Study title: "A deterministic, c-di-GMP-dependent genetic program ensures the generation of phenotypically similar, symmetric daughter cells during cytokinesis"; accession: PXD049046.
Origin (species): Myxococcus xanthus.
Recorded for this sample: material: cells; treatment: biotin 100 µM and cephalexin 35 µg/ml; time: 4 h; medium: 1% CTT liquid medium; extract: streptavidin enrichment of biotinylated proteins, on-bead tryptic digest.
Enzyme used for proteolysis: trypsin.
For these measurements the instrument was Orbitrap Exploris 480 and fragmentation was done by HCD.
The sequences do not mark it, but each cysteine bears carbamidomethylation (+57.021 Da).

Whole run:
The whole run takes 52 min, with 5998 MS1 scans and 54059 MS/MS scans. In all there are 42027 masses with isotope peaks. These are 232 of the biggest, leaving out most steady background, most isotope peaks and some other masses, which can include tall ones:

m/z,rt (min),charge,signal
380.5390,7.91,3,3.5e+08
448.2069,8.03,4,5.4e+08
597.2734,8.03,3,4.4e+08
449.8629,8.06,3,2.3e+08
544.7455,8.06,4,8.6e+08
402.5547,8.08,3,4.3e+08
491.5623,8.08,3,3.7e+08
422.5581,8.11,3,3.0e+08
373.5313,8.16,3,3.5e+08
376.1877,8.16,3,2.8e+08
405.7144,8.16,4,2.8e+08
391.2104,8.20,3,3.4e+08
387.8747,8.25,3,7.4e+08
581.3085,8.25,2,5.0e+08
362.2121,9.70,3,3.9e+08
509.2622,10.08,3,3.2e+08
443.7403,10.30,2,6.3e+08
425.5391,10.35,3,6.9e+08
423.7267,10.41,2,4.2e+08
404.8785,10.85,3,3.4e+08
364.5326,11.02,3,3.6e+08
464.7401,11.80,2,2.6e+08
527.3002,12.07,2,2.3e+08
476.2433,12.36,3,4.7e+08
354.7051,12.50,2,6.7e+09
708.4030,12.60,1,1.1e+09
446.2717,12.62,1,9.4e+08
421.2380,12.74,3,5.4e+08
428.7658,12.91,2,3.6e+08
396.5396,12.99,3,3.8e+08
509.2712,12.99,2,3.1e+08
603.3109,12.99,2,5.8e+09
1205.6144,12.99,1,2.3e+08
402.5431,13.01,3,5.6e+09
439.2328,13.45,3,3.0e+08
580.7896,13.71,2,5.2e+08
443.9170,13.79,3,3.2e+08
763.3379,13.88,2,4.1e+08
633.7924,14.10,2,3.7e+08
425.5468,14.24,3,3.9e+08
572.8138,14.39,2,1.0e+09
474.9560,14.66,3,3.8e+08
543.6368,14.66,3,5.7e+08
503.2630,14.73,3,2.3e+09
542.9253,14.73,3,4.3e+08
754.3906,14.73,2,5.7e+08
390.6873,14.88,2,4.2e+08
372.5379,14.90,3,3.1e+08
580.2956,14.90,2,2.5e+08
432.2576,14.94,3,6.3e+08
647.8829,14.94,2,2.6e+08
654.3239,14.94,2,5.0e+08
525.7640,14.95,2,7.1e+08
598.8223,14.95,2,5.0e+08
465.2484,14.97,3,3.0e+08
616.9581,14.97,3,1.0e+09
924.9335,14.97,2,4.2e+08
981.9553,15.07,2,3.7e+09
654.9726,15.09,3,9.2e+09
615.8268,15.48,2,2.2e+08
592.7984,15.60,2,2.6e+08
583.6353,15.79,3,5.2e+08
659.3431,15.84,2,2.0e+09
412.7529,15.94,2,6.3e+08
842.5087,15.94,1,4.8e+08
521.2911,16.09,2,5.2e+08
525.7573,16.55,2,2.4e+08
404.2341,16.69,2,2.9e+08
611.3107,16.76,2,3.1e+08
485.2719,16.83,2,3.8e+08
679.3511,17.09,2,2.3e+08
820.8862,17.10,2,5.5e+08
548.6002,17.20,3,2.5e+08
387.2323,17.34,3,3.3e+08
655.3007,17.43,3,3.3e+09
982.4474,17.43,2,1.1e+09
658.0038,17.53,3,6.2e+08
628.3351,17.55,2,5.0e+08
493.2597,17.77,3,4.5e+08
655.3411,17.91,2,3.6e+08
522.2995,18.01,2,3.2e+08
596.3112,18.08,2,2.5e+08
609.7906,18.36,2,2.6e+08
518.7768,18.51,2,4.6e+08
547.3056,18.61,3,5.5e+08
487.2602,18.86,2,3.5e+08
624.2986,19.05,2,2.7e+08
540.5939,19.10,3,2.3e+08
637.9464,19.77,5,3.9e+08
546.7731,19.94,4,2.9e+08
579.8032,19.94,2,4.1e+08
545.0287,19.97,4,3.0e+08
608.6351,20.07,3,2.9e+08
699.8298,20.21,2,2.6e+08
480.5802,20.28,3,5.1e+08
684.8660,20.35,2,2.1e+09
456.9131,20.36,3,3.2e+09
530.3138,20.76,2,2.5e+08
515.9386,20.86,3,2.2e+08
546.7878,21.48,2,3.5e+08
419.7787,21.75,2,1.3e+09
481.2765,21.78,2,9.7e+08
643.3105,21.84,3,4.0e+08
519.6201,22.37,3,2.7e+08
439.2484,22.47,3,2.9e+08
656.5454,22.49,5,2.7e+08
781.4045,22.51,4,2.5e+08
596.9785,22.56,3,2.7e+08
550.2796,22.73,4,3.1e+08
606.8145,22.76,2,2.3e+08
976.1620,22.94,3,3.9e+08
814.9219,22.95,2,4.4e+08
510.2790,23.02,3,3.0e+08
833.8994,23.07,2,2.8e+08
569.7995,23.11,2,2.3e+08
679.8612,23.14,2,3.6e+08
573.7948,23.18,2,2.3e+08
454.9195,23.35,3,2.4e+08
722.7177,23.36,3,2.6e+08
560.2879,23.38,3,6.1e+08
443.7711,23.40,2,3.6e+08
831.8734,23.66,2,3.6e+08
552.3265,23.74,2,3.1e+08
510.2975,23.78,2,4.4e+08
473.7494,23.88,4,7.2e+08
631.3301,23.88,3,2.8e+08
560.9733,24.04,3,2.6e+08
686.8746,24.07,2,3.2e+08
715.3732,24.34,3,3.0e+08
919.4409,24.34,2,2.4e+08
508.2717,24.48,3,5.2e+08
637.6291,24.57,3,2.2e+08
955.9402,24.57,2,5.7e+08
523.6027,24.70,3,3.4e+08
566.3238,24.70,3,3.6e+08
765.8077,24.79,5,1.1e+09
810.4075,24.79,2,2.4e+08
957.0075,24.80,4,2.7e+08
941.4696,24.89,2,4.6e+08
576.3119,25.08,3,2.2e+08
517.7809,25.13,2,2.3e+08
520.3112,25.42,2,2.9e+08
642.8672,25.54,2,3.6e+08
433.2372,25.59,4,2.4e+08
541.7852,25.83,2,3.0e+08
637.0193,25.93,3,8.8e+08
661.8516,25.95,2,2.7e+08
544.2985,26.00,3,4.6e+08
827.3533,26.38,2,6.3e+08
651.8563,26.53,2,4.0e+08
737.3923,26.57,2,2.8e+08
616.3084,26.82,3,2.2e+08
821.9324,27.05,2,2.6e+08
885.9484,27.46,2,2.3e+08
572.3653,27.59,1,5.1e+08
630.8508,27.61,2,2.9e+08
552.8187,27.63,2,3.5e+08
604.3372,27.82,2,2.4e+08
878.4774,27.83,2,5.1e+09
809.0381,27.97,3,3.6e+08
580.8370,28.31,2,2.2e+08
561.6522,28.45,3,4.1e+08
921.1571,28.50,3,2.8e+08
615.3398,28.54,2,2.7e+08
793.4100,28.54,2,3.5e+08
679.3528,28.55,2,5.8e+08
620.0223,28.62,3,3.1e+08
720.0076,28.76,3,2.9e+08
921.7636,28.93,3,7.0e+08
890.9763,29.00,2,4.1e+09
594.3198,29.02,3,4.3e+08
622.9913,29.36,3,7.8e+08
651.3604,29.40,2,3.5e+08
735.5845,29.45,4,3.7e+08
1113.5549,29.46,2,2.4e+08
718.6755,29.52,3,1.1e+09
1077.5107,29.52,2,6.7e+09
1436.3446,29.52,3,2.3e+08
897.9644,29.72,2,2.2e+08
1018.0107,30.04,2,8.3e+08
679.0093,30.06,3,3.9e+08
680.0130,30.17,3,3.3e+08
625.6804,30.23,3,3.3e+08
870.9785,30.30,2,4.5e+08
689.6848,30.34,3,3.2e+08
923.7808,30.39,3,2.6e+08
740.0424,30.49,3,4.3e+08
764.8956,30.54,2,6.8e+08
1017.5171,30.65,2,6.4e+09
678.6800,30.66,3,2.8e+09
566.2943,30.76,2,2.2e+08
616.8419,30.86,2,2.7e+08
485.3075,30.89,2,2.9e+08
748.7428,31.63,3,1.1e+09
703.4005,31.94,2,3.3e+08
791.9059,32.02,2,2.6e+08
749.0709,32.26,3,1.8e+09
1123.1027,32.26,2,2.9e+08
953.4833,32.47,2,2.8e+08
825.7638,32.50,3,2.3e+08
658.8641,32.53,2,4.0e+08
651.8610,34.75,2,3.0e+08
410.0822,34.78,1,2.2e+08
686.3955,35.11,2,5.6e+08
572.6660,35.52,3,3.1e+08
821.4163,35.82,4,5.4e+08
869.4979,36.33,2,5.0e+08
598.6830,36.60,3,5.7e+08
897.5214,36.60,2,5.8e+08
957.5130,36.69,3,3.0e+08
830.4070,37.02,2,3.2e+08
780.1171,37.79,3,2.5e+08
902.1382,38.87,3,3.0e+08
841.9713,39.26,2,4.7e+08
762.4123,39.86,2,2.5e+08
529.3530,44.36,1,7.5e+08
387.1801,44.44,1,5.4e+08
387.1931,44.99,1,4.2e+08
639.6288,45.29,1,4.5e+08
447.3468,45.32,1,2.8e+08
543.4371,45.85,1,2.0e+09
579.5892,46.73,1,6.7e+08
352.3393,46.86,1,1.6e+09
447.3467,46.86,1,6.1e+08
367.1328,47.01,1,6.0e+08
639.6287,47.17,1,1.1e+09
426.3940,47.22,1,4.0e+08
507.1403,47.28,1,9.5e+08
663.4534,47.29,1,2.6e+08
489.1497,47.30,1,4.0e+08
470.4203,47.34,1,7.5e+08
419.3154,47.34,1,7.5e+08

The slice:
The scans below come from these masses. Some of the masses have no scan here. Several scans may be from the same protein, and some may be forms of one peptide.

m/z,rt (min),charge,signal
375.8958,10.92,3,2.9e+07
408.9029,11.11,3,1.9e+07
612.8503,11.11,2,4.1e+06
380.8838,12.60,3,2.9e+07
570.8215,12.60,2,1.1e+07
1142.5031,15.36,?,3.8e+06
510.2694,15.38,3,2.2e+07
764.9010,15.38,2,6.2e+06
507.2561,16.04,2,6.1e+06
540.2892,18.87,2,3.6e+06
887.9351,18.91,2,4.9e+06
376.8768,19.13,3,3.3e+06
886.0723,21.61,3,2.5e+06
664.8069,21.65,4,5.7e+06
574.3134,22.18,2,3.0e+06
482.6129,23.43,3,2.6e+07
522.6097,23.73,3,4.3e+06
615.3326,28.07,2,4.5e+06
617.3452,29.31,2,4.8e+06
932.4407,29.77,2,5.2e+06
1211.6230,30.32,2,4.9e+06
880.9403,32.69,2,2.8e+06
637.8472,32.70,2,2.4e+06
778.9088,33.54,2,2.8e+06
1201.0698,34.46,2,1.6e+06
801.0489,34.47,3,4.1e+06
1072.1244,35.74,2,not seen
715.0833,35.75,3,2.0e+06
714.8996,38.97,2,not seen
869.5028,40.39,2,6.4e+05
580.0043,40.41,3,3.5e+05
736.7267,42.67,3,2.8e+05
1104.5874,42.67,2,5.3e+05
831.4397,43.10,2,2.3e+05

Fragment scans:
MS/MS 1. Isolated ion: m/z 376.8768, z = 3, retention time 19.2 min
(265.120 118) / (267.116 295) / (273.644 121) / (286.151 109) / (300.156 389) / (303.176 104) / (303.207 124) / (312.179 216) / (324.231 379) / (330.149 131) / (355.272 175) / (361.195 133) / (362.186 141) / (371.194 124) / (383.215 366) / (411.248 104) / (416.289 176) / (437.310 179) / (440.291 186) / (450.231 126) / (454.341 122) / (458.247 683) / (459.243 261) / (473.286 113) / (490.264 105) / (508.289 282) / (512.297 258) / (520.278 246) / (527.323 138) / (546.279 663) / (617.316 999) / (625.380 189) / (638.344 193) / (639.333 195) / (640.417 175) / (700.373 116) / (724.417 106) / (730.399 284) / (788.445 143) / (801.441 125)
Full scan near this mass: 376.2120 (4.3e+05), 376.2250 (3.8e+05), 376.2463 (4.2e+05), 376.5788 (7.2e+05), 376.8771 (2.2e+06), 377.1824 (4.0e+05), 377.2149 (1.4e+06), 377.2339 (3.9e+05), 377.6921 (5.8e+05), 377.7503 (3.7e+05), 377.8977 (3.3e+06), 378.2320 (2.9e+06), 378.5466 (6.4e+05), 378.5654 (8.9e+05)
Sequence: VLDALAYAHR (high, 99%)
Identified fragments: y(5) (617.316) | y(4) (546.279) | internal LDA (300.156) | y(3) (383.215) | y(6) (730.399) | y(2) (312.179) | y(7) (801.441) | internal DALA (371.194) | y(4)(2+) (273.644)
Another precursor seems to contribute: VLEYLTVHR, 3+, precursor 377.22. Ions: y(3) (411.248) | y(4) (512.297) | y(5) (625.380) | y(6) (788.445)

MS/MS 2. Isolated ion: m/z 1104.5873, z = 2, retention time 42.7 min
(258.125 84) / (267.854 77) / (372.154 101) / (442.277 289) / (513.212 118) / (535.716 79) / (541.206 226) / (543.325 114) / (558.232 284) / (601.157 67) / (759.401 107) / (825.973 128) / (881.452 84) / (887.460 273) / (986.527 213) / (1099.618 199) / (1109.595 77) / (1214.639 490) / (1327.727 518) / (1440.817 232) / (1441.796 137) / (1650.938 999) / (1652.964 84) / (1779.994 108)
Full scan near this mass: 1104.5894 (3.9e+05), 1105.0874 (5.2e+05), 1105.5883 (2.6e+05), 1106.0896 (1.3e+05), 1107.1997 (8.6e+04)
Sequence: WAGNEPLLLDLVQDTTPLGR (high, 99%)
Identified fragments: y(15) (1650.938) | y(12) (1327.727) | y(11) (1214.639) | y(4) (442.277) | b(5) (558.232) | y(8) (887.460) | y(13) (1440.817) | b(5)-17 (541.206) | y(9) (986.527) | y(10) (1099.618) | y(15)(2+) (825.973) | y(5) (543.325) | y(16) (1779.994) | y(7) (759.401) | internal AGNE (372.154) | b(8) (881.452) | b(2) (258.125)

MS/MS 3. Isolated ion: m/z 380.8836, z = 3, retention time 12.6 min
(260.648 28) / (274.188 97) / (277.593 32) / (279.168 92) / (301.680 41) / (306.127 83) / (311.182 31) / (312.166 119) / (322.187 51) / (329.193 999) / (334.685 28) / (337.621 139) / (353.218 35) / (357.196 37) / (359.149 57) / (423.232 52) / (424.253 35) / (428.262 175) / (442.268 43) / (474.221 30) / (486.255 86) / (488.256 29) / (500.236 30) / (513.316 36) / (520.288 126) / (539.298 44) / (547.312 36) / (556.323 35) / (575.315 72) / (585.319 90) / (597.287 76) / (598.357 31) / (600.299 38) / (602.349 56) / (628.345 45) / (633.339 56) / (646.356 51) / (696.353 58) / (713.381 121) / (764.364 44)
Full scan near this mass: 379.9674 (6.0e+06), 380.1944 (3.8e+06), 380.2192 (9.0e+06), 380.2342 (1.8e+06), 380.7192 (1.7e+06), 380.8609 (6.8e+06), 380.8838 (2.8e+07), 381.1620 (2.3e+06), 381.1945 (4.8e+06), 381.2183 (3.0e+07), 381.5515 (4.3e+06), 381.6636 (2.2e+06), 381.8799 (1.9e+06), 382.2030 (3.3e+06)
Sequence: LKEDVQVPGR (fairly high, 90%)
Identified fragments: y(3) (329.193) | y(4) (428.262) | b(6) (713.381) | y(3)-17 (312.166) | b(5) (585.319) | b(4) (486.255) | b(6)-17 (696.353) | y(5)-17 (539.298) | b(6)(2+) (357.196) | b(3)-18 (353.218) | internal VQVP (424.253) | y(5) (556.323) | y(3)-18 (311.182)

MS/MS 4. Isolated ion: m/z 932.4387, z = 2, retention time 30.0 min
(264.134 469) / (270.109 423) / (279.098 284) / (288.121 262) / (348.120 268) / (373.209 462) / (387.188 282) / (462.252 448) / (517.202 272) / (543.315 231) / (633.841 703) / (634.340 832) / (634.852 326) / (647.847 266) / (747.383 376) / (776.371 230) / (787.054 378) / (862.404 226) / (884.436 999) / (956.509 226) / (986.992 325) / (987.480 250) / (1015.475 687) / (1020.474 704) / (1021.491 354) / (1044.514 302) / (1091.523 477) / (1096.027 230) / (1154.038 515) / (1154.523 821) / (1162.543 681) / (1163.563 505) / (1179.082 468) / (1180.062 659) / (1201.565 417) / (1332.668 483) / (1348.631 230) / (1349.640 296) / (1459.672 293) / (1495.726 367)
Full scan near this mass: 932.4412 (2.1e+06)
Sequence: ASEVQFWMPEDGLPEK selected as M+1 (high, 99%)
Identified fragments: y(8) (884.436) | y(9) (1015.475) | y(3) (373.209) | b(3)-18 (270.109) | y(10) (1201.565) | y(11)+i (1349.640) | y(12)-17 (1459.672) | b(4) (387.188) | b(3) (288.121) | y(5) (543.315) | y(11) (1348.631)

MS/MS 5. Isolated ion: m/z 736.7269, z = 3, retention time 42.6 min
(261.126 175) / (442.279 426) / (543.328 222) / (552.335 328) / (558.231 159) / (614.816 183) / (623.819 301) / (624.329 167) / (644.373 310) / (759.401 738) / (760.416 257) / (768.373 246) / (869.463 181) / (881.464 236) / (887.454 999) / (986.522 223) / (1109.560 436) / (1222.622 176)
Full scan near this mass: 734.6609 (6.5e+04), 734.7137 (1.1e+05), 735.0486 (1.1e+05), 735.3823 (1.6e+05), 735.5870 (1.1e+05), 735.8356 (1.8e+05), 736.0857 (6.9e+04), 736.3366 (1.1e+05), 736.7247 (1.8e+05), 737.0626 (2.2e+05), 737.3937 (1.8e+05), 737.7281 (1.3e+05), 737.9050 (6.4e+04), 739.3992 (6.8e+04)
The same neutral mass as scan 2, in a different charge state and at about the same time. Recurring here: scan 2's b(5), b(8), y(4), y(5), y(7), y(8) and y(9).
Sequence: WAGNEPLLLDLVQDTTPLGR (high, 99%)
Identified fragments: y(8) (887.454) | y(7) (759.401) | b(10) (1109.560) | y(4) (442.279) | y(6) (644.373) | b(7) (768.373) | b(8) (881.464) | y(9) (986.522) | y(5) (543.328) | y(8)-18 (869.463) | b(5) (558.231)

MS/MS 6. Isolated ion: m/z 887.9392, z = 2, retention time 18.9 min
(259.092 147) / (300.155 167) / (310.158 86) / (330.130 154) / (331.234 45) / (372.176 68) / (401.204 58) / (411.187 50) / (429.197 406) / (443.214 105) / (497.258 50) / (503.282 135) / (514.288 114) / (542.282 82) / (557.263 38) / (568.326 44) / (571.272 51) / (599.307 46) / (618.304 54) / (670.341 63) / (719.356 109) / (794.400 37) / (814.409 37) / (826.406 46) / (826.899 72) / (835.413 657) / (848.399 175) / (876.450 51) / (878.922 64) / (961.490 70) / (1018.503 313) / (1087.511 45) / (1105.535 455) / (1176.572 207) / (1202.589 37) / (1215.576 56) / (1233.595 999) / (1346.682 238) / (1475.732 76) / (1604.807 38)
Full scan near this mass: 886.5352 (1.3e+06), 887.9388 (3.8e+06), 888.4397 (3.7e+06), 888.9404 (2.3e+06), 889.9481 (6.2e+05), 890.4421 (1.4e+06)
Sequence: VAEEIGASGIETDGDIAK (high, 99%)
Identified fragments: y(13) (1233.595) | y(11) (1105.535) | b(4) (429.197) | y(10) (1018.503) | y(14) (1346.682) | y(12) (1176.572) | y(8) (848.399) | b(3) (300.155) | internal AEE (330.130) | internal EE (259.092) | y(5) (503.282) | a(5) (514.288) | y(7) (719.356) | internal AEEI (443.214) | b(5) (542.282) | y(15) (1475.732) | y(9) (961.490) | internal EEI (372.176) | b(7) (670.341) | a(4) (401.204) | y(13)-18 (1215.576) | y(6) (618.304) | b(4)-18 (411.187) | b(6) (599.307) | y(3) (331.234)

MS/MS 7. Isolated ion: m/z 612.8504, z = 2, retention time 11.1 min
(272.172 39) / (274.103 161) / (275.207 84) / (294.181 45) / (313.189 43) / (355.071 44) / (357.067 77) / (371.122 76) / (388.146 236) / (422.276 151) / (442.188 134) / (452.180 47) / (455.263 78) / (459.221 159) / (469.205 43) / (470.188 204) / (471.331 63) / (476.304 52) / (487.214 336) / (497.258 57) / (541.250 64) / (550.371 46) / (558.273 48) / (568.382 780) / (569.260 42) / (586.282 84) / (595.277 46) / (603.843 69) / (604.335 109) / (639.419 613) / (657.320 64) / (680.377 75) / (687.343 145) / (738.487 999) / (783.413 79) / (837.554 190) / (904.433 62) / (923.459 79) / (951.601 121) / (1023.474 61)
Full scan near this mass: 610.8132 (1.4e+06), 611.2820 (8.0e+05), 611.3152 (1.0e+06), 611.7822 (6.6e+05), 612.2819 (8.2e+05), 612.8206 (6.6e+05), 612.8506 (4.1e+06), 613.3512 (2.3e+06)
Sequence: SGENVVAPPVKK (high, 99%)
Identified fragments: y(7) (738.487) | y(5) (568.382) | y(6) (639.419) | b(5) (487.214) | b(4) (388.146) | b(5)-17 (470.188) | y(8) (837.554) | b(3) (274.103) | a(5) (459.221) | internal PPVK (422.276) | y(9) (951.601) | precursor-17(2+) (604.335) | b(6) (586.282) | y(2) (275.207) | b(4)-17 (371.122) | precursor-18(2+) (603.843) | b(7) (657.320) | y(4) (471.331) | y(9)(2+) (476.304) | internal PPV (294.181) | internal NVV (313.189) | b(5)-18 (469.205) | b(6)-17 (569.260)

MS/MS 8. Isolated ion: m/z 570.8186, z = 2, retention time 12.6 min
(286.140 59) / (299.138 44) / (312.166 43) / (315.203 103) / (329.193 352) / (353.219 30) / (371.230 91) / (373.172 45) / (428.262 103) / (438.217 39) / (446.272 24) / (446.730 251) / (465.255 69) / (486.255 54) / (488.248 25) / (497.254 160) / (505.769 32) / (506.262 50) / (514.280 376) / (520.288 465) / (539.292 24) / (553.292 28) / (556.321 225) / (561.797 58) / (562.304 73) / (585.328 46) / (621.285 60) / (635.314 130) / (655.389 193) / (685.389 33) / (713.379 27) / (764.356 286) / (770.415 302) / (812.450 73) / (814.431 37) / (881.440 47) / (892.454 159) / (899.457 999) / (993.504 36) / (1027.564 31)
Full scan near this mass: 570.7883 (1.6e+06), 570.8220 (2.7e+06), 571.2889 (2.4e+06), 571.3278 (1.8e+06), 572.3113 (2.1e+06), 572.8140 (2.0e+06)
Same neutral mass as scan 3, at another charge and at about the same time. Shared peaks include scan 3's b(4), b(5), b(6), y(3), y(4) and y(5).
Sequence: LKEDVQVPGR (fairly high, 90%)
Identified fragments: y(8) (899.457) | y(9)(2+) (514.280) | y(3) (329.193) | y(7) (770.415) | y(5) (556.321) | y(6) (655.389) | y(4) (428.262) | b(3) (371.230) | precursor-17(2+) (562.304) | b(7) (812.450) | b(4) (486.255) | y(8)-18 (881.440) | b(5) (585.328) | internal KED (373.172) | y(3)-17 (312.166) | a(6) (685.389) | y(9)-17(2+) (505.769) | b(3)-18 (353.219) | b(6) (713.379) | y(5)-17 (539.292)
Another precursor seems to contribute: FTKEDPTFR, 2+, precursor 570.79. Ions: b(4) (506.262) | y(4) (520.288) | b(5) (621.285) | y(5) (635.314) | y(6) (764.356) | y(7) (892.454) | y(8) (993.504)

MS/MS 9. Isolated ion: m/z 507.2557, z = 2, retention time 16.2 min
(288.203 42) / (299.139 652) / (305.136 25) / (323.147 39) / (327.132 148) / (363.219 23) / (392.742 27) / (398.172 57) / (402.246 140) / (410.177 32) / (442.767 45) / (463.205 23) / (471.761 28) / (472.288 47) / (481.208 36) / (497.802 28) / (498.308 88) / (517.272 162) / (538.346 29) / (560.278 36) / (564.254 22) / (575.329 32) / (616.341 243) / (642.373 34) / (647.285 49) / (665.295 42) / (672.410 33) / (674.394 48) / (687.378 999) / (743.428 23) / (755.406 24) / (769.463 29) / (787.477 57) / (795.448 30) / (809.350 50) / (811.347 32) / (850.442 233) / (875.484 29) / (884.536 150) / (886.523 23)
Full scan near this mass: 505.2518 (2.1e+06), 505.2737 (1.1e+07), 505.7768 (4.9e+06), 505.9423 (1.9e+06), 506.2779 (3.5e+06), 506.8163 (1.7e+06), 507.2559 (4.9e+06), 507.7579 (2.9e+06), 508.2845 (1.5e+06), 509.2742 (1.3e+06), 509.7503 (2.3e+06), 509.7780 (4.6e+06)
Sequence: YYAVDNLR (high, 99%)
Identified fragments: y(6) (687.378) | a(2) (299.139) | y(5) (616.341) | y(7) (850.442) | y(4) (517.272) | b(2) (327.132) | y(3) (402.246) | b(3) (398.172) | y(2) (288.203)

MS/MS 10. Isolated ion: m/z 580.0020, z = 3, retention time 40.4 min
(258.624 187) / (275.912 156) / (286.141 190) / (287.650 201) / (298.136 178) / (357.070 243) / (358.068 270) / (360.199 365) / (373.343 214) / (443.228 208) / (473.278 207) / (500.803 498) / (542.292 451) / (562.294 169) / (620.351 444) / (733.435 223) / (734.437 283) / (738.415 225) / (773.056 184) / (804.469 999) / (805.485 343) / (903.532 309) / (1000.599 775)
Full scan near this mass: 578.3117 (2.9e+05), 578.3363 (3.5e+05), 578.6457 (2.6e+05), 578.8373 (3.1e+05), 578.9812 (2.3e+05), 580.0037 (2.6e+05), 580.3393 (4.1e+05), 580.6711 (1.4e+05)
Sequence: SQGVAVPVPVALFLGQR (fairly high, 90%)
Identified fragments: y(7) (804.469) | y(9) (1000.599) | y(9)(2+) (500.803) | b(6) (542.292) | y(5) (620.351) | y(3) (360.199) | y(8) (903.532) | b(8) (738.415) | y(6) (733.435) | b(5) (443.228) | y(4) (473.278)

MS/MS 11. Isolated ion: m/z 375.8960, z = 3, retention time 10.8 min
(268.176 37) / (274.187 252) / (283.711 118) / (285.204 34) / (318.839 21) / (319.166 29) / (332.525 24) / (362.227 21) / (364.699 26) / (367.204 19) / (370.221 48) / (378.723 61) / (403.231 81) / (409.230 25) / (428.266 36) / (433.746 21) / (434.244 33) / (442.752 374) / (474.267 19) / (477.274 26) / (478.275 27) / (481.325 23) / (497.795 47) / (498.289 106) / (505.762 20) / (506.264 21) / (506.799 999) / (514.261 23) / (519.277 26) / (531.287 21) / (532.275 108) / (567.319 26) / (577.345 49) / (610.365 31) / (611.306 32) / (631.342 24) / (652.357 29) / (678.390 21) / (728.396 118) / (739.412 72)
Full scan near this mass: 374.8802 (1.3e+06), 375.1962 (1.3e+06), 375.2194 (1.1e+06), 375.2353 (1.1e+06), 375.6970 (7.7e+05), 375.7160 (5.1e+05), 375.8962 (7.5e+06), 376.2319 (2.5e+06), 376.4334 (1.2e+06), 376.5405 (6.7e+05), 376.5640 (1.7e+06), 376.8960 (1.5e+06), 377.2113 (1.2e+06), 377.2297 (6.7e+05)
Sequence: LKRPVEEVR (high, 99%)
Identified fragments: y(8)(2+) (506.799) | y(7)(2+) (442.752) | y(2) (274.187) | y(6) (728.396) | y(4) (532.275) | y(8)-17(2+) (498.289) | y(3) (403.231) | precursor-17(3+) (370.221) | y(8)-18(2+) (497.795) | internal KR (285.204) | y(6)(2+) (364.699) | y(5) (631.342) | internal KRPV (481.325) | y(4)-18 (514.261) | b(6)(2+) (362.227) | y(7)-18(2+) (433.746)

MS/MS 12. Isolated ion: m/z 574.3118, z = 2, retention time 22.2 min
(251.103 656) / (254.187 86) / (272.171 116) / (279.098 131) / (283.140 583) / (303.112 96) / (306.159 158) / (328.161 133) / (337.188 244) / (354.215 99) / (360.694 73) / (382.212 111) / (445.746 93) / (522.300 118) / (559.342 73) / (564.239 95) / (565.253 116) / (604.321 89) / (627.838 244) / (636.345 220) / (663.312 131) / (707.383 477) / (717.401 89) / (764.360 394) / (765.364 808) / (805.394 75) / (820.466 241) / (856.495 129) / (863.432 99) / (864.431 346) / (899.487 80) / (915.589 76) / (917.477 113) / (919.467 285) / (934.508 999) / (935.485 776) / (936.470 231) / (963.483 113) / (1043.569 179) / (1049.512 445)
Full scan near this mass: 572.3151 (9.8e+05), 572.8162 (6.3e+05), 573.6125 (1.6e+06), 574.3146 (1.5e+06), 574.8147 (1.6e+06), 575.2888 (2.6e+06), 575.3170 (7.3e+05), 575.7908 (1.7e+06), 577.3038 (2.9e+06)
Sequence: NVNLANALYR (high, 99%)
Identified fragments: y(8) (934.508) | y(6) (707.383) | y(7) (820.466) | y(5) (636.345) | b(3) (328.161) | y(4) (522.300) | y(8)-17 (917.477)

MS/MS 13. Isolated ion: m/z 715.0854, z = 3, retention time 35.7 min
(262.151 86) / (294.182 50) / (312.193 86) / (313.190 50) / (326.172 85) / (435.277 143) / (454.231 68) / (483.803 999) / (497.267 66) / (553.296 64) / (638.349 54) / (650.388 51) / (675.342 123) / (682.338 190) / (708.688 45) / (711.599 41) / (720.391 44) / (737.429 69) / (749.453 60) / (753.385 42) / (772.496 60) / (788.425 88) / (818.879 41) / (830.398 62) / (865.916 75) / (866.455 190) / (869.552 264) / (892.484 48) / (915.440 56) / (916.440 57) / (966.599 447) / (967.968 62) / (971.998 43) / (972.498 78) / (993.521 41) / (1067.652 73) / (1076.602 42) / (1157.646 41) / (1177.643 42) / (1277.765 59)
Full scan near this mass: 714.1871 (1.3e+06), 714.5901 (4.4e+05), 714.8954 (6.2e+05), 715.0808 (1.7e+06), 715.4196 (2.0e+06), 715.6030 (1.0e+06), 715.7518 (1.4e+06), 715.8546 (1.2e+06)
Sequence: IAPLDQVEPLTPPAVTALVAK (fairly high, 90%)
Identified fragments: y(10)(2+) (483.803) | y(10) (966.599) | y(9) (869.552) | internal PLDQVE (682.338) | b(8) (866.455) | y(9)(2+) (435.277) | internal PLT (312.193) | internal PLD (326.172) | y(11) (1067.652) | b(7) (737.429) | internal PLDQ (454.231) | internal PLDQV (553.296) | y(8) (772.496) | y(13) (1277.765) | b(6) (638.349) | internal PLT-18 (294.182) | b(7)-17 (720.391) | b(11) (1177.643) | b(10) (1076.602)

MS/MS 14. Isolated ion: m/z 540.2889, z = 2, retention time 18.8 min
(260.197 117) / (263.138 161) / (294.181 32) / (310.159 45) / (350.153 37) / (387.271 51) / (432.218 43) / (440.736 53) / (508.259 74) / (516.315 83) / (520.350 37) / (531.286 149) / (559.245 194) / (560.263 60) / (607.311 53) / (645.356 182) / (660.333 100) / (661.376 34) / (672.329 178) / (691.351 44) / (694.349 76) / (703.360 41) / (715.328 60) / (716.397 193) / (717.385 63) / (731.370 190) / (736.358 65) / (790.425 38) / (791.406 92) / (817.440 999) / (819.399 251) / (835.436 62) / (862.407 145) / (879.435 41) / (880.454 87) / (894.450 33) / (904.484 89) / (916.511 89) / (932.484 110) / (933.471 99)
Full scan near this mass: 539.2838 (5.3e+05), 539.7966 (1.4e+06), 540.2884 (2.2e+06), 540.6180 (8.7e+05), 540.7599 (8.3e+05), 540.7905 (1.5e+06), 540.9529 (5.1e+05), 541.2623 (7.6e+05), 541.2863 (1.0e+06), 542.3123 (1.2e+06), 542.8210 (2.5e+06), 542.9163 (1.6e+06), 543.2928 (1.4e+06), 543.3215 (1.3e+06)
Sequence: YVTAEELVR (high, 99%)
Identified fragments: y(7) (817.440) | y(6) (716.397) | y(5) (645.356) | b(2) (263.138) | precursor-18(2+) (531.286) | y(8) (916.511) | y(4) (516.315) | y(3) (387.271)

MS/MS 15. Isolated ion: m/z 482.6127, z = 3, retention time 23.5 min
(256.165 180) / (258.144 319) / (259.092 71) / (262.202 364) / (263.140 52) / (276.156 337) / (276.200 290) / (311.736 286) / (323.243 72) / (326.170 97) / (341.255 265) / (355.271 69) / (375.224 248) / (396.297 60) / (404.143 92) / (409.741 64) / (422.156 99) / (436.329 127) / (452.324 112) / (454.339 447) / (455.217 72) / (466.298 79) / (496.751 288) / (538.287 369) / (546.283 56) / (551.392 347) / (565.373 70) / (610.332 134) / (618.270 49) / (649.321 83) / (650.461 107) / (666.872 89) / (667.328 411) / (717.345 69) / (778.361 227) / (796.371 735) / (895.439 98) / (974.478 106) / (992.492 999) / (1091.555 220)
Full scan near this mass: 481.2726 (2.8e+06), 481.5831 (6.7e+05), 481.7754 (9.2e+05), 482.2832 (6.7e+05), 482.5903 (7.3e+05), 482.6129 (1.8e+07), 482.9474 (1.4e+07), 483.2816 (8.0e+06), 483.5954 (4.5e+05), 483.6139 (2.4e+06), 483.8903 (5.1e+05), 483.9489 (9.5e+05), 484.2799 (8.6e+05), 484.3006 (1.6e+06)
Sequence: LLKVPVEEYVEK (high, 99%)
Identified fragments: y(8) (992.492) | y(6) (796.371) | b(4) (454.339) | y(5) (667.328) | y(4) (538.287) | b(5) (551.392) | y(2) (276.156) | y(2)-18 (258.144) | b(5)(2+) (276.200) | y(8)(2+) (496.751) | internal LKV (341.255) | y(3) (375.224) | y(6)-18 (778.361) | y(9) (1091.555) | y(10)(2+) (610.332) | b(4)-18 (436.329) | b(6) (650.461) | y(8)-18 (974.478) | internal EEY (422.156) | y(7) (895.439) | internal PVE (326.170) | internal EEY-18 (404.143) | y(11)(2+) (666.872) | y(5)-18 (649.321) | internal PVEE (455.217) | internal EE (259.092) | b(3) (355.271) | internal PVEEYV (717.345) | y(9)(2+) (546.283) | internal YV (263.140)

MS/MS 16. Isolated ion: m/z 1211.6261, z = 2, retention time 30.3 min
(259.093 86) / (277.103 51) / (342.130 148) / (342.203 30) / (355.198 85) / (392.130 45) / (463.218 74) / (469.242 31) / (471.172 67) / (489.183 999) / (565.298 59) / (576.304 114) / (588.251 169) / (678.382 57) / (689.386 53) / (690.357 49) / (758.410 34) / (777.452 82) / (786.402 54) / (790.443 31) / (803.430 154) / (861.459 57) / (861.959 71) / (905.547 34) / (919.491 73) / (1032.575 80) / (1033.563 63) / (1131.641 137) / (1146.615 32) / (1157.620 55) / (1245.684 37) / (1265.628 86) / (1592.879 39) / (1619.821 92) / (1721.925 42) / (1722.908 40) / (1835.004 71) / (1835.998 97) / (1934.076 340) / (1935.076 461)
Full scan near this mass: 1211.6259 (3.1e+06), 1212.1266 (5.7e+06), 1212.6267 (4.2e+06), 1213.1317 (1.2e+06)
Sequence: IIDYALNPEKPPQIEIVPDEE (fairly high, 95%) / IIDYALNPEKPPQLEIVPDEE (very low, 5%)
Identified fragments (first sequence): y(4) (489.183) | b(17)+i (1935.076) | b(17) (1934.076) | y(5) (588.251) | b(7) (803.430) | internal PDE (342.130) | b(5) (576.304) | b(16)+i (1835.998) | y(14) (1619.821) | y(2)-18 (259.093) | y(11) (1265.628) | internal PEK (355.198) | internal IDYA (463.218) | b(15)(2+)+i (861.959) | b(16) (1835.004) | y(4)-18 (471.172) | internal PPQIE (565.298) | b(15)(2+) (861.459) | internal PPQIEI (678.382) | b(10) (1157.620) | b(7)-17 (786.402) | b(6) (689.386) | y(2) (277.103) | y(3) (392.130) | b(15) (1721.925) | b(14) (1592.879) | internal NPEK (469.242) | b(3) (342.203)

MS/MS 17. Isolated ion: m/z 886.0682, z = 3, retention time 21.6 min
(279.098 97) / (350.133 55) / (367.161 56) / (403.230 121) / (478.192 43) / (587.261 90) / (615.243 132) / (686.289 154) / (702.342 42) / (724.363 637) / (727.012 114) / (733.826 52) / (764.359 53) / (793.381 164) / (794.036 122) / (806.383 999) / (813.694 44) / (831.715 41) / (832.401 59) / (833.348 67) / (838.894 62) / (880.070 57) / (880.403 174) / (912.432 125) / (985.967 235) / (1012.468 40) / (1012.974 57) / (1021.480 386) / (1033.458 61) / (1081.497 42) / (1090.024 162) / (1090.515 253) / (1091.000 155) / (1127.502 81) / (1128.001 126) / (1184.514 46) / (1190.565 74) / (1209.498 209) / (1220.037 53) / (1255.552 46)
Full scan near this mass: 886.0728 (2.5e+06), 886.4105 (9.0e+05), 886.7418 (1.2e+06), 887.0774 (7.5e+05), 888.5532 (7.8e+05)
Sequence: YDAQHAFFNDTRPEVYSPDNAAK (fairly high, 90%)
Identified fragments: y(13)(2+) (724.363) | y(18)(2+) (1021.480) | y(17)(2+) (985.967) | b(10) (1209.498) | precursor-17(3+) (880.403) | y(21)(3+) (793.381) | y(19)(2+) (1090.024) | b(6) (686.289) | b(5) (615.243) | b(19)(2+)+i (1128.001) | y(16)(2+) (912.432) | y(4) (403.230) | b(2) (279.098) | a(5) (587.261) | b(19)(2+) (1127.502) | y(11) (1190.565) | b(7) (833.348) | y(15)(2+) (838.894) | y(18)-17(2+) (1012.974) | precursor-18(3+) (880.070) | b(3) (350.133) | b(21)(2+) (1220.037) | b(12)(2+) (733.826) | b(20)(2+) (1184.514) | b(22)(2+) (1255.552) | b(4) (478.192) | y(7) (702.342) | y(19)-17(2+) (1081.497) | y(22)(3+) (831.715)

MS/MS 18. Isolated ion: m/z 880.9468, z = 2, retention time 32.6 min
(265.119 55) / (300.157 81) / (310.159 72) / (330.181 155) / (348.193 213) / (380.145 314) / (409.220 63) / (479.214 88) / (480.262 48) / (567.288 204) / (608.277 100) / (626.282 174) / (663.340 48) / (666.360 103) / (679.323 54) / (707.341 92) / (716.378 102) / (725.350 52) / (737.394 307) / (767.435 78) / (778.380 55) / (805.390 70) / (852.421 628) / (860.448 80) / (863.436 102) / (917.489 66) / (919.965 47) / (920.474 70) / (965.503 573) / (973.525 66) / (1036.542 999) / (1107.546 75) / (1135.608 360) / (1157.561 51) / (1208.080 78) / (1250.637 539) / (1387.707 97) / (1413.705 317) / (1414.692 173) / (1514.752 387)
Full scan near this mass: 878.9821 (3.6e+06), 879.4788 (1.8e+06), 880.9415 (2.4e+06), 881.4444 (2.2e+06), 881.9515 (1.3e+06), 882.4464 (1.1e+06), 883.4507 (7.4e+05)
Sequence: FVTYDVALDAVSAAYR (high, 99%)
Identified fragments: y(10) (1036.542) | y(8) (852.421) | y(9) (965.503) | y(12) (1250.637) | y(14) (1514.752) | y(11) (1135.608) | y(13) (1413.705) | internal TYD (380.145) | y(7) (737.394) | b(3) (348.193) | y(5) (567.288) | b(5) (626.282) | b(3)-18 (330.181) | y(6) (666.360) | b(5)-18 (608.277) | internal VTYD (479.214) | internal ALD (300.157) | y(3) (409.220) | internal TY (265.119) | b(7)-18 (778.380) | b(6) (725.350) | y(4) (480.262)

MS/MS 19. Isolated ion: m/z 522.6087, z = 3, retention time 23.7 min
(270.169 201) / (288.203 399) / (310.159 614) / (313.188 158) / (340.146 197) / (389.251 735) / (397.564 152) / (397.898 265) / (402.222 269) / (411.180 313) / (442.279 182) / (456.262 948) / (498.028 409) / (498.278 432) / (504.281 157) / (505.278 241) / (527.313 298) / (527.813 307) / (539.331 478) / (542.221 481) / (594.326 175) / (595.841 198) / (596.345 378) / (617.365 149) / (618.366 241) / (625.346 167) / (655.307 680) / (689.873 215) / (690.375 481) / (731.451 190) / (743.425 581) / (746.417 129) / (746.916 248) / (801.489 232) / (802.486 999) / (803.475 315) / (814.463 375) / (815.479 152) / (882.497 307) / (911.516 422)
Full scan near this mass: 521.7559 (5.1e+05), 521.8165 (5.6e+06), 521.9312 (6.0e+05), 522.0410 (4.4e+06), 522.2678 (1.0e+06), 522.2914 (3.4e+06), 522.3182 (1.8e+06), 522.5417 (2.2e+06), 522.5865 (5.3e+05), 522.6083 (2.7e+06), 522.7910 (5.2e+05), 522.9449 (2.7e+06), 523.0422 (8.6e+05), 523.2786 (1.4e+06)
Sequence: MAHAMLPAK(+226.08)TIR (fairly high, 90%)
Identified fragments: y(6)(2+) (456.262) | y(3) (389.251) | b(6) (655.307) | y(4) (743.425) | b(5) (542.221) | y(6) (911.516) | y(2) (288.203) | y(5) (814.463) | b(4) (411.180) | b(3) (340.146)

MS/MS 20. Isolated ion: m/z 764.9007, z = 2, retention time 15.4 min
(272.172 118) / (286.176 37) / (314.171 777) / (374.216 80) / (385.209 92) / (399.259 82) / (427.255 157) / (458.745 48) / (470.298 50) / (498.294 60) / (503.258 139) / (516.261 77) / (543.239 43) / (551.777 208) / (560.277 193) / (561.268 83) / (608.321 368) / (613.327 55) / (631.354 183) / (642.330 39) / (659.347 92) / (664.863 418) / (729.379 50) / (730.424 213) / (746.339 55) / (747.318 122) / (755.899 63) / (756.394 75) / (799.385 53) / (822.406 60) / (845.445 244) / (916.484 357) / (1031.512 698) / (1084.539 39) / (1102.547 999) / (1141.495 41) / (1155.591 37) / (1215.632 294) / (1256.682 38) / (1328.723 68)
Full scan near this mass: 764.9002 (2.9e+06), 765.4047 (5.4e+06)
Sequence: AELLADADVKEQAR (high, 99%)
Identified fragments: y(10) (1102.547) | b(3) (314.171) | y(9) (1031.512) | y(12)(2+) (664.863) | y(11)(2+) (608.321) | y(8) (916.484) | y(11) (1215.632) | y(7) (845.445) | y(6) (730.424) | y(10)(2+) (551.777) | y(5) (631.354) | b(4) (427.255) | y(4) (503.258) | a(4) (399.259) | y(3) (374.216) | y(9)(2+) (516.261) | precursor-17(2+) (756.394) | y(12) (1328.723) | precursor-18(2+) (755.899) | b(5) (498.294) | b(6) (613.327) | b(8) (799.385) | a(5) (470.298) | y(13)(2+) (729.379) | y(8)(2+) (458.745) | b(12)(2+) (642.330) | y(10)-18 (1084.539) | b(11) (1155.591) | a(3) (286.176)

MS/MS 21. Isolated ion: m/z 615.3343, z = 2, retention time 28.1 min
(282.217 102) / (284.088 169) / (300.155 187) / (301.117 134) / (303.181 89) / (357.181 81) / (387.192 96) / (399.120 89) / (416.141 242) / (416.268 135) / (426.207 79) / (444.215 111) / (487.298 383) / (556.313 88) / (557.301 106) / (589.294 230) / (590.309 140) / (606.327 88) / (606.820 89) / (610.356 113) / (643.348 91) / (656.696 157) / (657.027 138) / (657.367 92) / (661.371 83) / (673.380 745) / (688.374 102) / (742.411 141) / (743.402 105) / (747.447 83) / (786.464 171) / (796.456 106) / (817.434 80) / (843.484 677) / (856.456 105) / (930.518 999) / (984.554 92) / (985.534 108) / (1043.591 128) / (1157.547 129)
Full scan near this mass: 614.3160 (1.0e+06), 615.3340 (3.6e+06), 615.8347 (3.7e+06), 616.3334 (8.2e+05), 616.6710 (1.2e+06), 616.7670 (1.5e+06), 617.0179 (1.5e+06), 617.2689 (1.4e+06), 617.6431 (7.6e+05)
Sequence: ADISGLWALQR (high, 99%)
Identified fragments: y(8) (930.518) | y(5) (673.380) | y(7) (843.484) | y(4) (487.298) | b(3) (300.155) | y(6) (786.464) | y(3) (416.268) | y(9) (1043.591) | b(5) (444.215) | b(6) (557.301) | b(4) (387.192) | y(2) (303.181) | precursor-17(2+) (606.820) | precursor-18(2+) (606.327) | b(5)-18 (426.207)

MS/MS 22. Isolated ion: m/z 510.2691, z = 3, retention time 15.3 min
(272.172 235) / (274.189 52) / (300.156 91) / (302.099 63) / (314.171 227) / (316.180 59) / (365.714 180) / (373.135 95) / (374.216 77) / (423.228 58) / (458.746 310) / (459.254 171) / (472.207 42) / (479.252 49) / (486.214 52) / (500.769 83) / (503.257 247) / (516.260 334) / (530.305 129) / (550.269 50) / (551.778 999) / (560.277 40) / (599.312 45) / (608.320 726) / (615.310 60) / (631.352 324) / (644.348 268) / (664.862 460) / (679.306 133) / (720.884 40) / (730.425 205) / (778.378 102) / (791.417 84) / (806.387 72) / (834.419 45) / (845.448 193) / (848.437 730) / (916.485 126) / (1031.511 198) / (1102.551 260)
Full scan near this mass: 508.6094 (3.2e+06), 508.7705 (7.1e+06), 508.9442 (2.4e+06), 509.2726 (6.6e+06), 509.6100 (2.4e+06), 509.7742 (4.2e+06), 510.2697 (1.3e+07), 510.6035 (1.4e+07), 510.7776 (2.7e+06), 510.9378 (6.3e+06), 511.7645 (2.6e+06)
The same neutral mass as scan 20, in a different charge state and at about the same time. The peaks in common include that scan's y(8), y(8)(2+), y(9), y(9)(2+), y(10), y(10)(2+), y(11)(2+) and y(12)(2+).
Sequence: AELLADADVKEQAR (high, 99%)
Identified fragments: y(10)(2+) (551.778) | y(11)(2+) (608.320) | y(12)(2+) (664.862) | y(9)(2+) (516.260) | y(5) (631.352) | y(8)(2+) (458.746) | y(10) (1102.551) | y(4) (503.257) | b(3) (314.171) | y(6) (730.425) | y(9) (1031.511) | y(7) (845.448) | y(6)(2+) (365.714) | y(8) (916.485) | internal ADAD (373.135) | internal LAD (300.156) | y(3) (374.216) | internal DAD (302.099) | y(5)(2+) (316.180) | y(7)(2+) (423.228) | y(11)-18(2+) (599.312)
Another precursor seems to contribute: AVGFNANAVR, 2+, precursor 509.77. Ions: y(2) (274.189) | y(5) (530.305) | y(6) (644.348) | y(7) (791.417) | y(8) (848.437)

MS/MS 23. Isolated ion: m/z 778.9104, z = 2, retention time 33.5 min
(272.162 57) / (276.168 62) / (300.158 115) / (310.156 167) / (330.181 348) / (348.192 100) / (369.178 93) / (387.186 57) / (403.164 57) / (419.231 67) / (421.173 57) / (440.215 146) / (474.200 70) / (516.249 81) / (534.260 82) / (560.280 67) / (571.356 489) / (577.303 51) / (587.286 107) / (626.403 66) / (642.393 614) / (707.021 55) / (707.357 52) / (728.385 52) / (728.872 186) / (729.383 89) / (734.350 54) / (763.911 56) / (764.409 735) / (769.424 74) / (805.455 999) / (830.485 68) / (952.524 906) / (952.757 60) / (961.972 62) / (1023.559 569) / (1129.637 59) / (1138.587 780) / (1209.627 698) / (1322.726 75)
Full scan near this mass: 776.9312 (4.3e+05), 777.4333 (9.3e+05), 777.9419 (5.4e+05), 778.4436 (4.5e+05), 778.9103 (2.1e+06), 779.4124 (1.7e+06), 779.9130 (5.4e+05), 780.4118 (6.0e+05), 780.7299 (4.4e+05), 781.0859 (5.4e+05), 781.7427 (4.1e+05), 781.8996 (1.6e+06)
Sequence: FSIADAFYAPVVTR (high, 99%)
Identified fragments: y(7) (805.455) | y(8) (952.524) | y(10) (1138.587) | y(11) (1209.627) | y(6) (642.393) | y(9) (1023.559) | y(5) (571.356) | b(3)-18 (330.181) | internal IAD (300.158) | b(6)-18 (587.286) | b(3) (348.192) | b(5) (534.260) | b(5)-18 (516.249) | b(4) (419.231) | y(2) (276.168) | internal SIA (272.162) | internal SIAD (387.186) | b(7)-18 (734.350)

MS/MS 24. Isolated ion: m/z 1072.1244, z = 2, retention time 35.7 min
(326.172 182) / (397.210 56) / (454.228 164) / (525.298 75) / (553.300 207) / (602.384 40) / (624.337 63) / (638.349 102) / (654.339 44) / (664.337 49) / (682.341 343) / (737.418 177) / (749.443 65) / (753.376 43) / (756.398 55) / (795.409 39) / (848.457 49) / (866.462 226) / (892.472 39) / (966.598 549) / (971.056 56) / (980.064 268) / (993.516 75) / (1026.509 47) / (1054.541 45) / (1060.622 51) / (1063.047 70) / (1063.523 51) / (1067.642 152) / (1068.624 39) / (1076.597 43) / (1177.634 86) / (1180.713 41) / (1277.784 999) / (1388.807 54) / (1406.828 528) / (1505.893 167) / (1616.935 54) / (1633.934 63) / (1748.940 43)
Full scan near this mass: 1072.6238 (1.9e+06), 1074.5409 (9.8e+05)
Same neutral mass as scan 13, at another charge and at about the same time. Recurring here: scan 13's b(6), b(7), b(8), b(10), b(11), y(10), y(11) and y(13).
Sequence: IAPLDQVEPLTPPAVTALVAK (fairly high, 90%)
Identified fragments: y(13) (1277.784) | y(10) (966.598) | y(14) (1406.828) | internal PLDQVE (682.341) | y(19)(2+) (980.064) | b(8) (866.462) | internal PLDQV (553.300) | internal PLD (326.172) | b(7) (737.418) | y(15) (1505.893) | internal PLDQ (454.228) | y(11) (1067.642) | b(6) (638.349) | b(11) (1177.634) | y(16) (1633.934) | y(19)-18(2+) (971.056) | internal APLD (397.210) | y(16)-17 (1616.935) | y(14)-18 (1388.807) | b(8)-18 (848.457) | b(10) (1076.597) | y(12) (1180.713) | y(6) (602.384)

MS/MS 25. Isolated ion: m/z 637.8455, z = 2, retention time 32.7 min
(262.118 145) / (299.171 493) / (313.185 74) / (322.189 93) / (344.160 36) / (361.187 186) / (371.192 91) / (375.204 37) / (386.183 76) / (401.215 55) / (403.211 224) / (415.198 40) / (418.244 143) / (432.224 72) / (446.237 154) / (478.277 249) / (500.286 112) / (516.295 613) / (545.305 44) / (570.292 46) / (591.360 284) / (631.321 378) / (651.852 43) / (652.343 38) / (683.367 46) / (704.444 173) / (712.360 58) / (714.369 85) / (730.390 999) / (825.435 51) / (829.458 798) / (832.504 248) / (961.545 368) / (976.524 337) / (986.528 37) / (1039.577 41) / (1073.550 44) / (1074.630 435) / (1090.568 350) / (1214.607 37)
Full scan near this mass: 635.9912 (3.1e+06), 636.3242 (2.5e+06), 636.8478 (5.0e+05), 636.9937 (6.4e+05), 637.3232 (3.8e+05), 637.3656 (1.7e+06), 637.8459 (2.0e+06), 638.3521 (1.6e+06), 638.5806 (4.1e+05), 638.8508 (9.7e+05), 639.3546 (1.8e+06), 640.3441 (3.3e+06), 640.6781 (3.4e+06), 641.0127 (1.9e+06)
Sequence: ALNFVVDLPMR (fairly high, 90%)
Identified fragments: y(6) (730.390) | y(7) (829.458) | y(4) (516.295) | b(3) (299.171) | y(5) (631.321) | y(9) (1090.568) | y(8) (976.524) | y(3) (403.211) | internal NFV (361.187) | b(4) (446.237) | internal NF (262.118) | a(4) (418.244) | y(3)-17 (386.183) | y(9)-17 (1073.550) | b(5) (545.305) | internal LNF (375.204)

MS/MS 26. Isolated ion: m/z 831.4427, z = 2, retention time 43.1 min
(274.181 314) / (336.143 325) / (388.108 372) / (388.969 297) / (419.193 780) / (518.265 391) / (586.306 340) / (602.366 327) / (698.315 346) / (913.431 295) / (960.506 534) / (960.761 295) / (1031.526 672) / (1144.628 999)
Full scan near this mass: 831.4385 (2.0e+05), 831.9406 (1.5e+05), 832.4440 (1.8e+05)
Sequence: DVFGVLAQDVVDSVAK (fairly high, 90%)
Identified fragments: y(11) (1144.628) | b(4) (419.193) | y(10) (1031.526) | y(9) (960.506) | b(5) (518.265)

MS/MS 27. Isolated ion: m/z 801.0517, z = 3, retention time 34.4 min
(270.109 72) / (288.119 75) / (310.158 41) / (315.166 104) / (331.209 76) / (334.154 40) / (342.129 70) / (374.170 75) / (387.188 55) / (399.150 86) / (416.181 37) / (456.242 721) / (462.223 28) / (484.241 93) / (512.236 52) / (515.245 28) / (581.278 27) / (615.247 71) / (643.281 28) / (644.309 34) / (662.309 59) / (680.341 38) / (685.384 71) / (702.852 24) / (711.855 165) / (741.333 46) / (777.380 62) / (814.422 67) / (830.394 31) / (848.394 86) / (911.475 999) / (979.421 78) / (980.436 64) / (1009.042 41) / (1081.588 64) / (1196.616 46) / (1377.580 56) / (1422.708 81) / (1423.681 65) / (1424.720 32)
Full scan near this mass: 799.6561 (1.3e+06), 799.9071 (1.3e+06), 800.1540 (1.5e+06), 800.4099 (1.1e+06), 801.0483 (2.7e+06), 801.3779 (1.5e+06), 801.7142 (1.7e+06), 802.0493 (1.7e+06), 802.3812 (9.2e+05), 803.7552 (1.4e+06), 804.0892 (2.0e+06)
Sequence: ASEVQFWMPEDGLPEK(+226.08)VGR (fairly high, 90%)
Identified fragments: y(6) (911.475) | y(6)(2+) (456.242) | y(11)(2+) (711.855) | b(7) (848.394) | internal PEDG (399.150) | y(11) (1422.708) | b(8) (979.421) | y(3) (331.209) | b(3) (288.119) | b(3)-18 (270.109) | y(4) (685.384) | internal PED (342.129) | y(5) (814.422) | y(8) (1081.588) | y(12)(2+) (777.380) | b(6) (662.309) | b(12) (1377.580) | b(4) (387.188) | internal PEDGL (512.236) | y(9) (1196.616) | internal FW (334.154) | internal PEK(+226.08)V (680.341) | b(6)-18 (644.309) | b(7)-18 (830.394) | b(5) (515.245) | internal PEK(+226.08) (581.278) | y(11)-18(2+) (702.852)

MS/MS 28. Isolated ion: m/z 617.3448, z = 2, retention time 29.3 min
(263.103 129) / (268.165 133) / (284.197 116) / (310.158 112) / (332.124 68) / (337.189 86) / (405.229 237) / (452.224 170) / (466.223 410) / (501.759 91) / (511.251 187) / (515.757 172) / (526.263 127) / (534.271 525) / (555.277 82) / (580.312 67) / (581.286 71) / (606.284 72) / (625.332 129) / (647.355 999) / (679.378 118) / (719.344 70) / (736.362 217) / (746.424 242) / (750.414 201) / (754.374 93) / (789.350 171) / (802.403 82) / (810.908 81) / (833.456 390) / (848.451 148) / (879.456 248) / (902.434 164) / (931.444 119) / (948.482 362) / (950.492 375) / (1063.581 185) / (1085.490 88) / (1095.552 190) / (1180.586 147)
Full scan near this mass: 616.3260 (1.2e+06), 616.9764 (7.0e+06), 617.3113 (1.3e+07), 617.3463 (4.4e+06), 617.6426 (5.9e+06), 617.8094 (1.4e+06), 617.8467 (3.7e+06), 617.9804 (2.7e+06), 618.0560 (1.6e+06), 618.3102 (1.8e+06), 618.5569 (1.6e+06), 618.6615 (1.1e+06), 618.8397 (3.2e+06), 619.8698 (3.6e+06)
Sequence: AVLAEAVEYLR (high, 99%)
Identified fragments: y(8) (950.492) | y(7) (879.456) | y(6) (750.414) | y(9) (1063.581) | y(5) (679.378) | b(3) (284.197) | y(4) (580.312)

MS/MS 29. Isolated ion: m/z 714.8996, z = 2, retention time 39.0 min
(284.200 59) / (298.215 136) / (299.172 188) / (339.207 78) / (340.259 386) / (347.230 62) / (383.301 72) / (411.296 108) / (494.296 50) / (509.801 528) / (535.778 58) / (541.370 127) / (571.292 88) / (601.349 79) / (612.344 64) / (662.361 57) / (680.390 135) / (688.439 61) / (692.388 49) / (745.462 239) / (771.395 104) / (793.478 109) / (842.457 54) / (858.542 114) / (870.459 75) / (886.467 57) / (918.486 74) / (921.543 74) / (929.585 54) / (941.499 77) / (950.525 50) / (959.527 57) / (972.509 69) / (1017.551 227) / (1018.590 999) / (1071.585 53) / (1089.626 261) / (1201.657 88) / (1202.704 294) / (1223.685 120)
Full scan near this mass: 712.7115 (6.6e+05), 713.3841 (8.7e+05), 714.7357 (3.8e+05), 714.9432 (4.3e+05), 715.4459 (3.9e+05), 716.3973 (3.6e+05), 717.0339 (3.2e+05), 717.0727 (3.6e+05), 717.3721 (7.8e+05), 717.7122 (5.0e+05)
Sequence: LNAIVDDLLDLSK (fairly high, 90%)
Identified fragments: y(9) (1017.551) | b(3) (299.172) | y(11) (1201.657) | y(11)(2+) (601.349) | y(8) (918.486) | y(3) (347.230) | b(9)-17 (950.525) | b(5)-17 (494.296)
Another precursor seems to contribute: LILAPQLSVFLSK, 2+, precursor 714.94. Ions: b(3) (340.259) | b(4) (411.296) | y(8) (921.543) | y(9) (1018.590)

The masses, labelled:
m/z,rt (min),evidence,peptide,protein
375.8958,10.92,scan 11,LKRPVEEVR,Uncharacterized protein (A0AAE6G280)
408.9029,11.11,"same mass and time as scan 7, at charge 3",SGENVVAPPVKK,Uncharacterized protein (A0AAE6G280)
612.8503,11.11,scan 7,SGENVVAPPVKK,Uncharacterized protein (A0AAE6G280)
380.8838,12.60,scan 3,LKEDVQVPGR,Immunity MXAN-0049 protein domain-containing protein (Q1DE14)
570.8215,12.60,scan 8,LKEDVQVPGR,Immunity MXAN-0049 protein domain-containing protein (Q1DE14)
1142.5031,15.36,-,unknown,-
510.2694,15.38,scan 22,AELLADADVKEQAR,Uncharacterized protein (A0AAE6G280)
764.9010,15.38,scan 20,AELLADADVKEQAR,Uncharacterized protein (A0AAE6G280)
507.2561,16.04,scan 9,YYAVDNLR,Immunity MXAN-0049 protein domain-containing protein (Q1DE14)
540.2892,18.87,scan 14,YVTAEELVR,Conserved domain protein (Q1CZI8)
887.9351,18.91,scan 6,VAEEIGASGIETDGDIAK,Aspartokinase (A0AAE6G0N0)
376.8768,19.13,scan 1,VLDALAYAHR,Serine/threonine protein kinase (Q1CY31)
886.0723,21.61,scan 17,YDAQHAFFNDTRPEVYSPDNAAK,Dienelactone hydrolase family protein (A0A7Y4MPV5)
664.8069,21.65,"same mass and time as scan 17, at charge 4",YDAQHAFFNDTRPEVYSPDNAAK,Dienelactone hydrolase family protein (A0A7Y4MPV5)
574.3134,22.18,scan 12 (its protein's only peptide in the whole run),NVNLANALYR,Flagellar biosynthesis protein FlhB (A0A4Y6CD05) (rests on one peptide)
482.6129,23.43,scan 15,LLKVPVEEYVEK,Uncharacterized protein (A0AAE6G280)
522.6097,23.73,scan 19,MAHAMLPAK(+226.08)TIR,Serine/threonine protein kinase (Q1CY31)
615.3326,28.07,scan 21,ADISGLWALQR,Conserved domain protein (Q1CZI8)
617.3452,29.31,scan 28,AVLAEAVEYLR,TIGR04552 family protein (Q1D2V7)
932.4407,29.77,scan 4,ASEVQFWMPEDGLPEK selected as M+1,Immunity MXAN-0049 protein domain-containing protein (Q1DE14)
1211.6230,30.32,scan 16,IIDYALNPEKPPQIEIVPDEE,Uncharacterized protein (A0AAE6G280)
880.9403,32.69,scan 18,FVTYDVALDAVSAAYR,Glutathione S-transferase family protein (A0A7Y4MU38)
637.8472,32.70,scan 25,ALNFVVDLPMR,TIGR04552 family protein (Q1D2V7)
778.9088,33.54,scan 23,FSIADAFYAPVVTR,Glutathione S-transferase family protein (A0A7Y4MU38)
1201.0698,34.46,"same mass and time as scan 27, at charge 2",ASEVQFWMPEDGLPEK(+226.08)VGR,Immunity MXAN-0049 protein domain-containing protein (Q1DE14)
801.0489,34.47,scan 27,ASEVQFWMPEDGLPEK(+226.08)VGR,Immunity MXAN-0049 protein domain-containing protein (Q1DE14)
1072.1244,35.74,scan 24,IAPLDQVEPLTPPAVTALVAK,Serine/threonine protein kinase (Q1CY31)
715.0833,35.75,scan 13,IAPLDQVEPLTPPAVTALVAK,Serine/threonine protein kinase (Q1CY31)
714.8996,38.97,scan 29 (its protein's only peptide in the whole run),LNAIVDDLLDLSK,histidine kinase (A0A7Y4IE09) (rests on one peptide)
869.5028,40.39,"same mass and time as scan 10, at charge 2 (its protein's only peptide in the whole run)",SQGVAVPVPVALFLGQR,Protein kinase (A0A7Y4IP25) (rests on one peptide)
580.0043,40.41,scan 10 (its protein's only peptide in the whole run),SQGVAVPVPVALFLGQR,Protein kinase (A0A7Y4IP25) (rests on one peptide)
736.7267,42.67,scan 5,WAGNEPLLLDLVQDTTPLGR,Conserved domain protein (Q1CZI8)
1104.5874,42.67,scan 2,WAGNEPLLLDLVQDTTPLGR,Conserved domain protein (Q1CZI8)
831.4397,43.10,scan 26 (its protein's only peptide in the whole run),DVFGVLAQDVVDSVAK,PD-(D/E)XK motif protein (Q1D6D2) (rests on one peptide)

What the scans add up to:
- Scans 1, 13, 19 and 24: 3 peptides of Serine/threonine protein kinase (MXAN_6570, Q1CY31). These scans cover residues 153-162, 270-290 and 374-385 of its 1243 residues.
- Scans 2, 5, 14 and 21: 3 peptides of Conserved domain protein (MXAN_6050, Q1CZI8). These scans cover residues 156-175, 495-505 and 627-635 of its 639 residues.
- Scans 3, 4, 8, 9 and 27: 4 peptides of Immunity MXAN-0049 protein domain-containing protein (MXAN_0847, Q1DE14). These scans cover residues 11-20 and 121-147 of its 191 residues.
- Scans 7, 11, 15, 16, 20 and 22: 5 peptides of Uncharacterized protein (BHS09_22540, A0AAE6G280). These scans cover residues 18-85 of its 169 residues.
- Scans 18 and 23: 2 peptides of Glutathione S-transferase family protein (HNV28_31510, A0A7Y4MU38). These scans cover residues 160-189 of its 215 residues.
- Scans 25 and 28: 2 peptides of TIGR04552 family protein (MXAN_4858, Q1D2V7). These scans cover residues 97-107 and 309-319 of its 389 residues.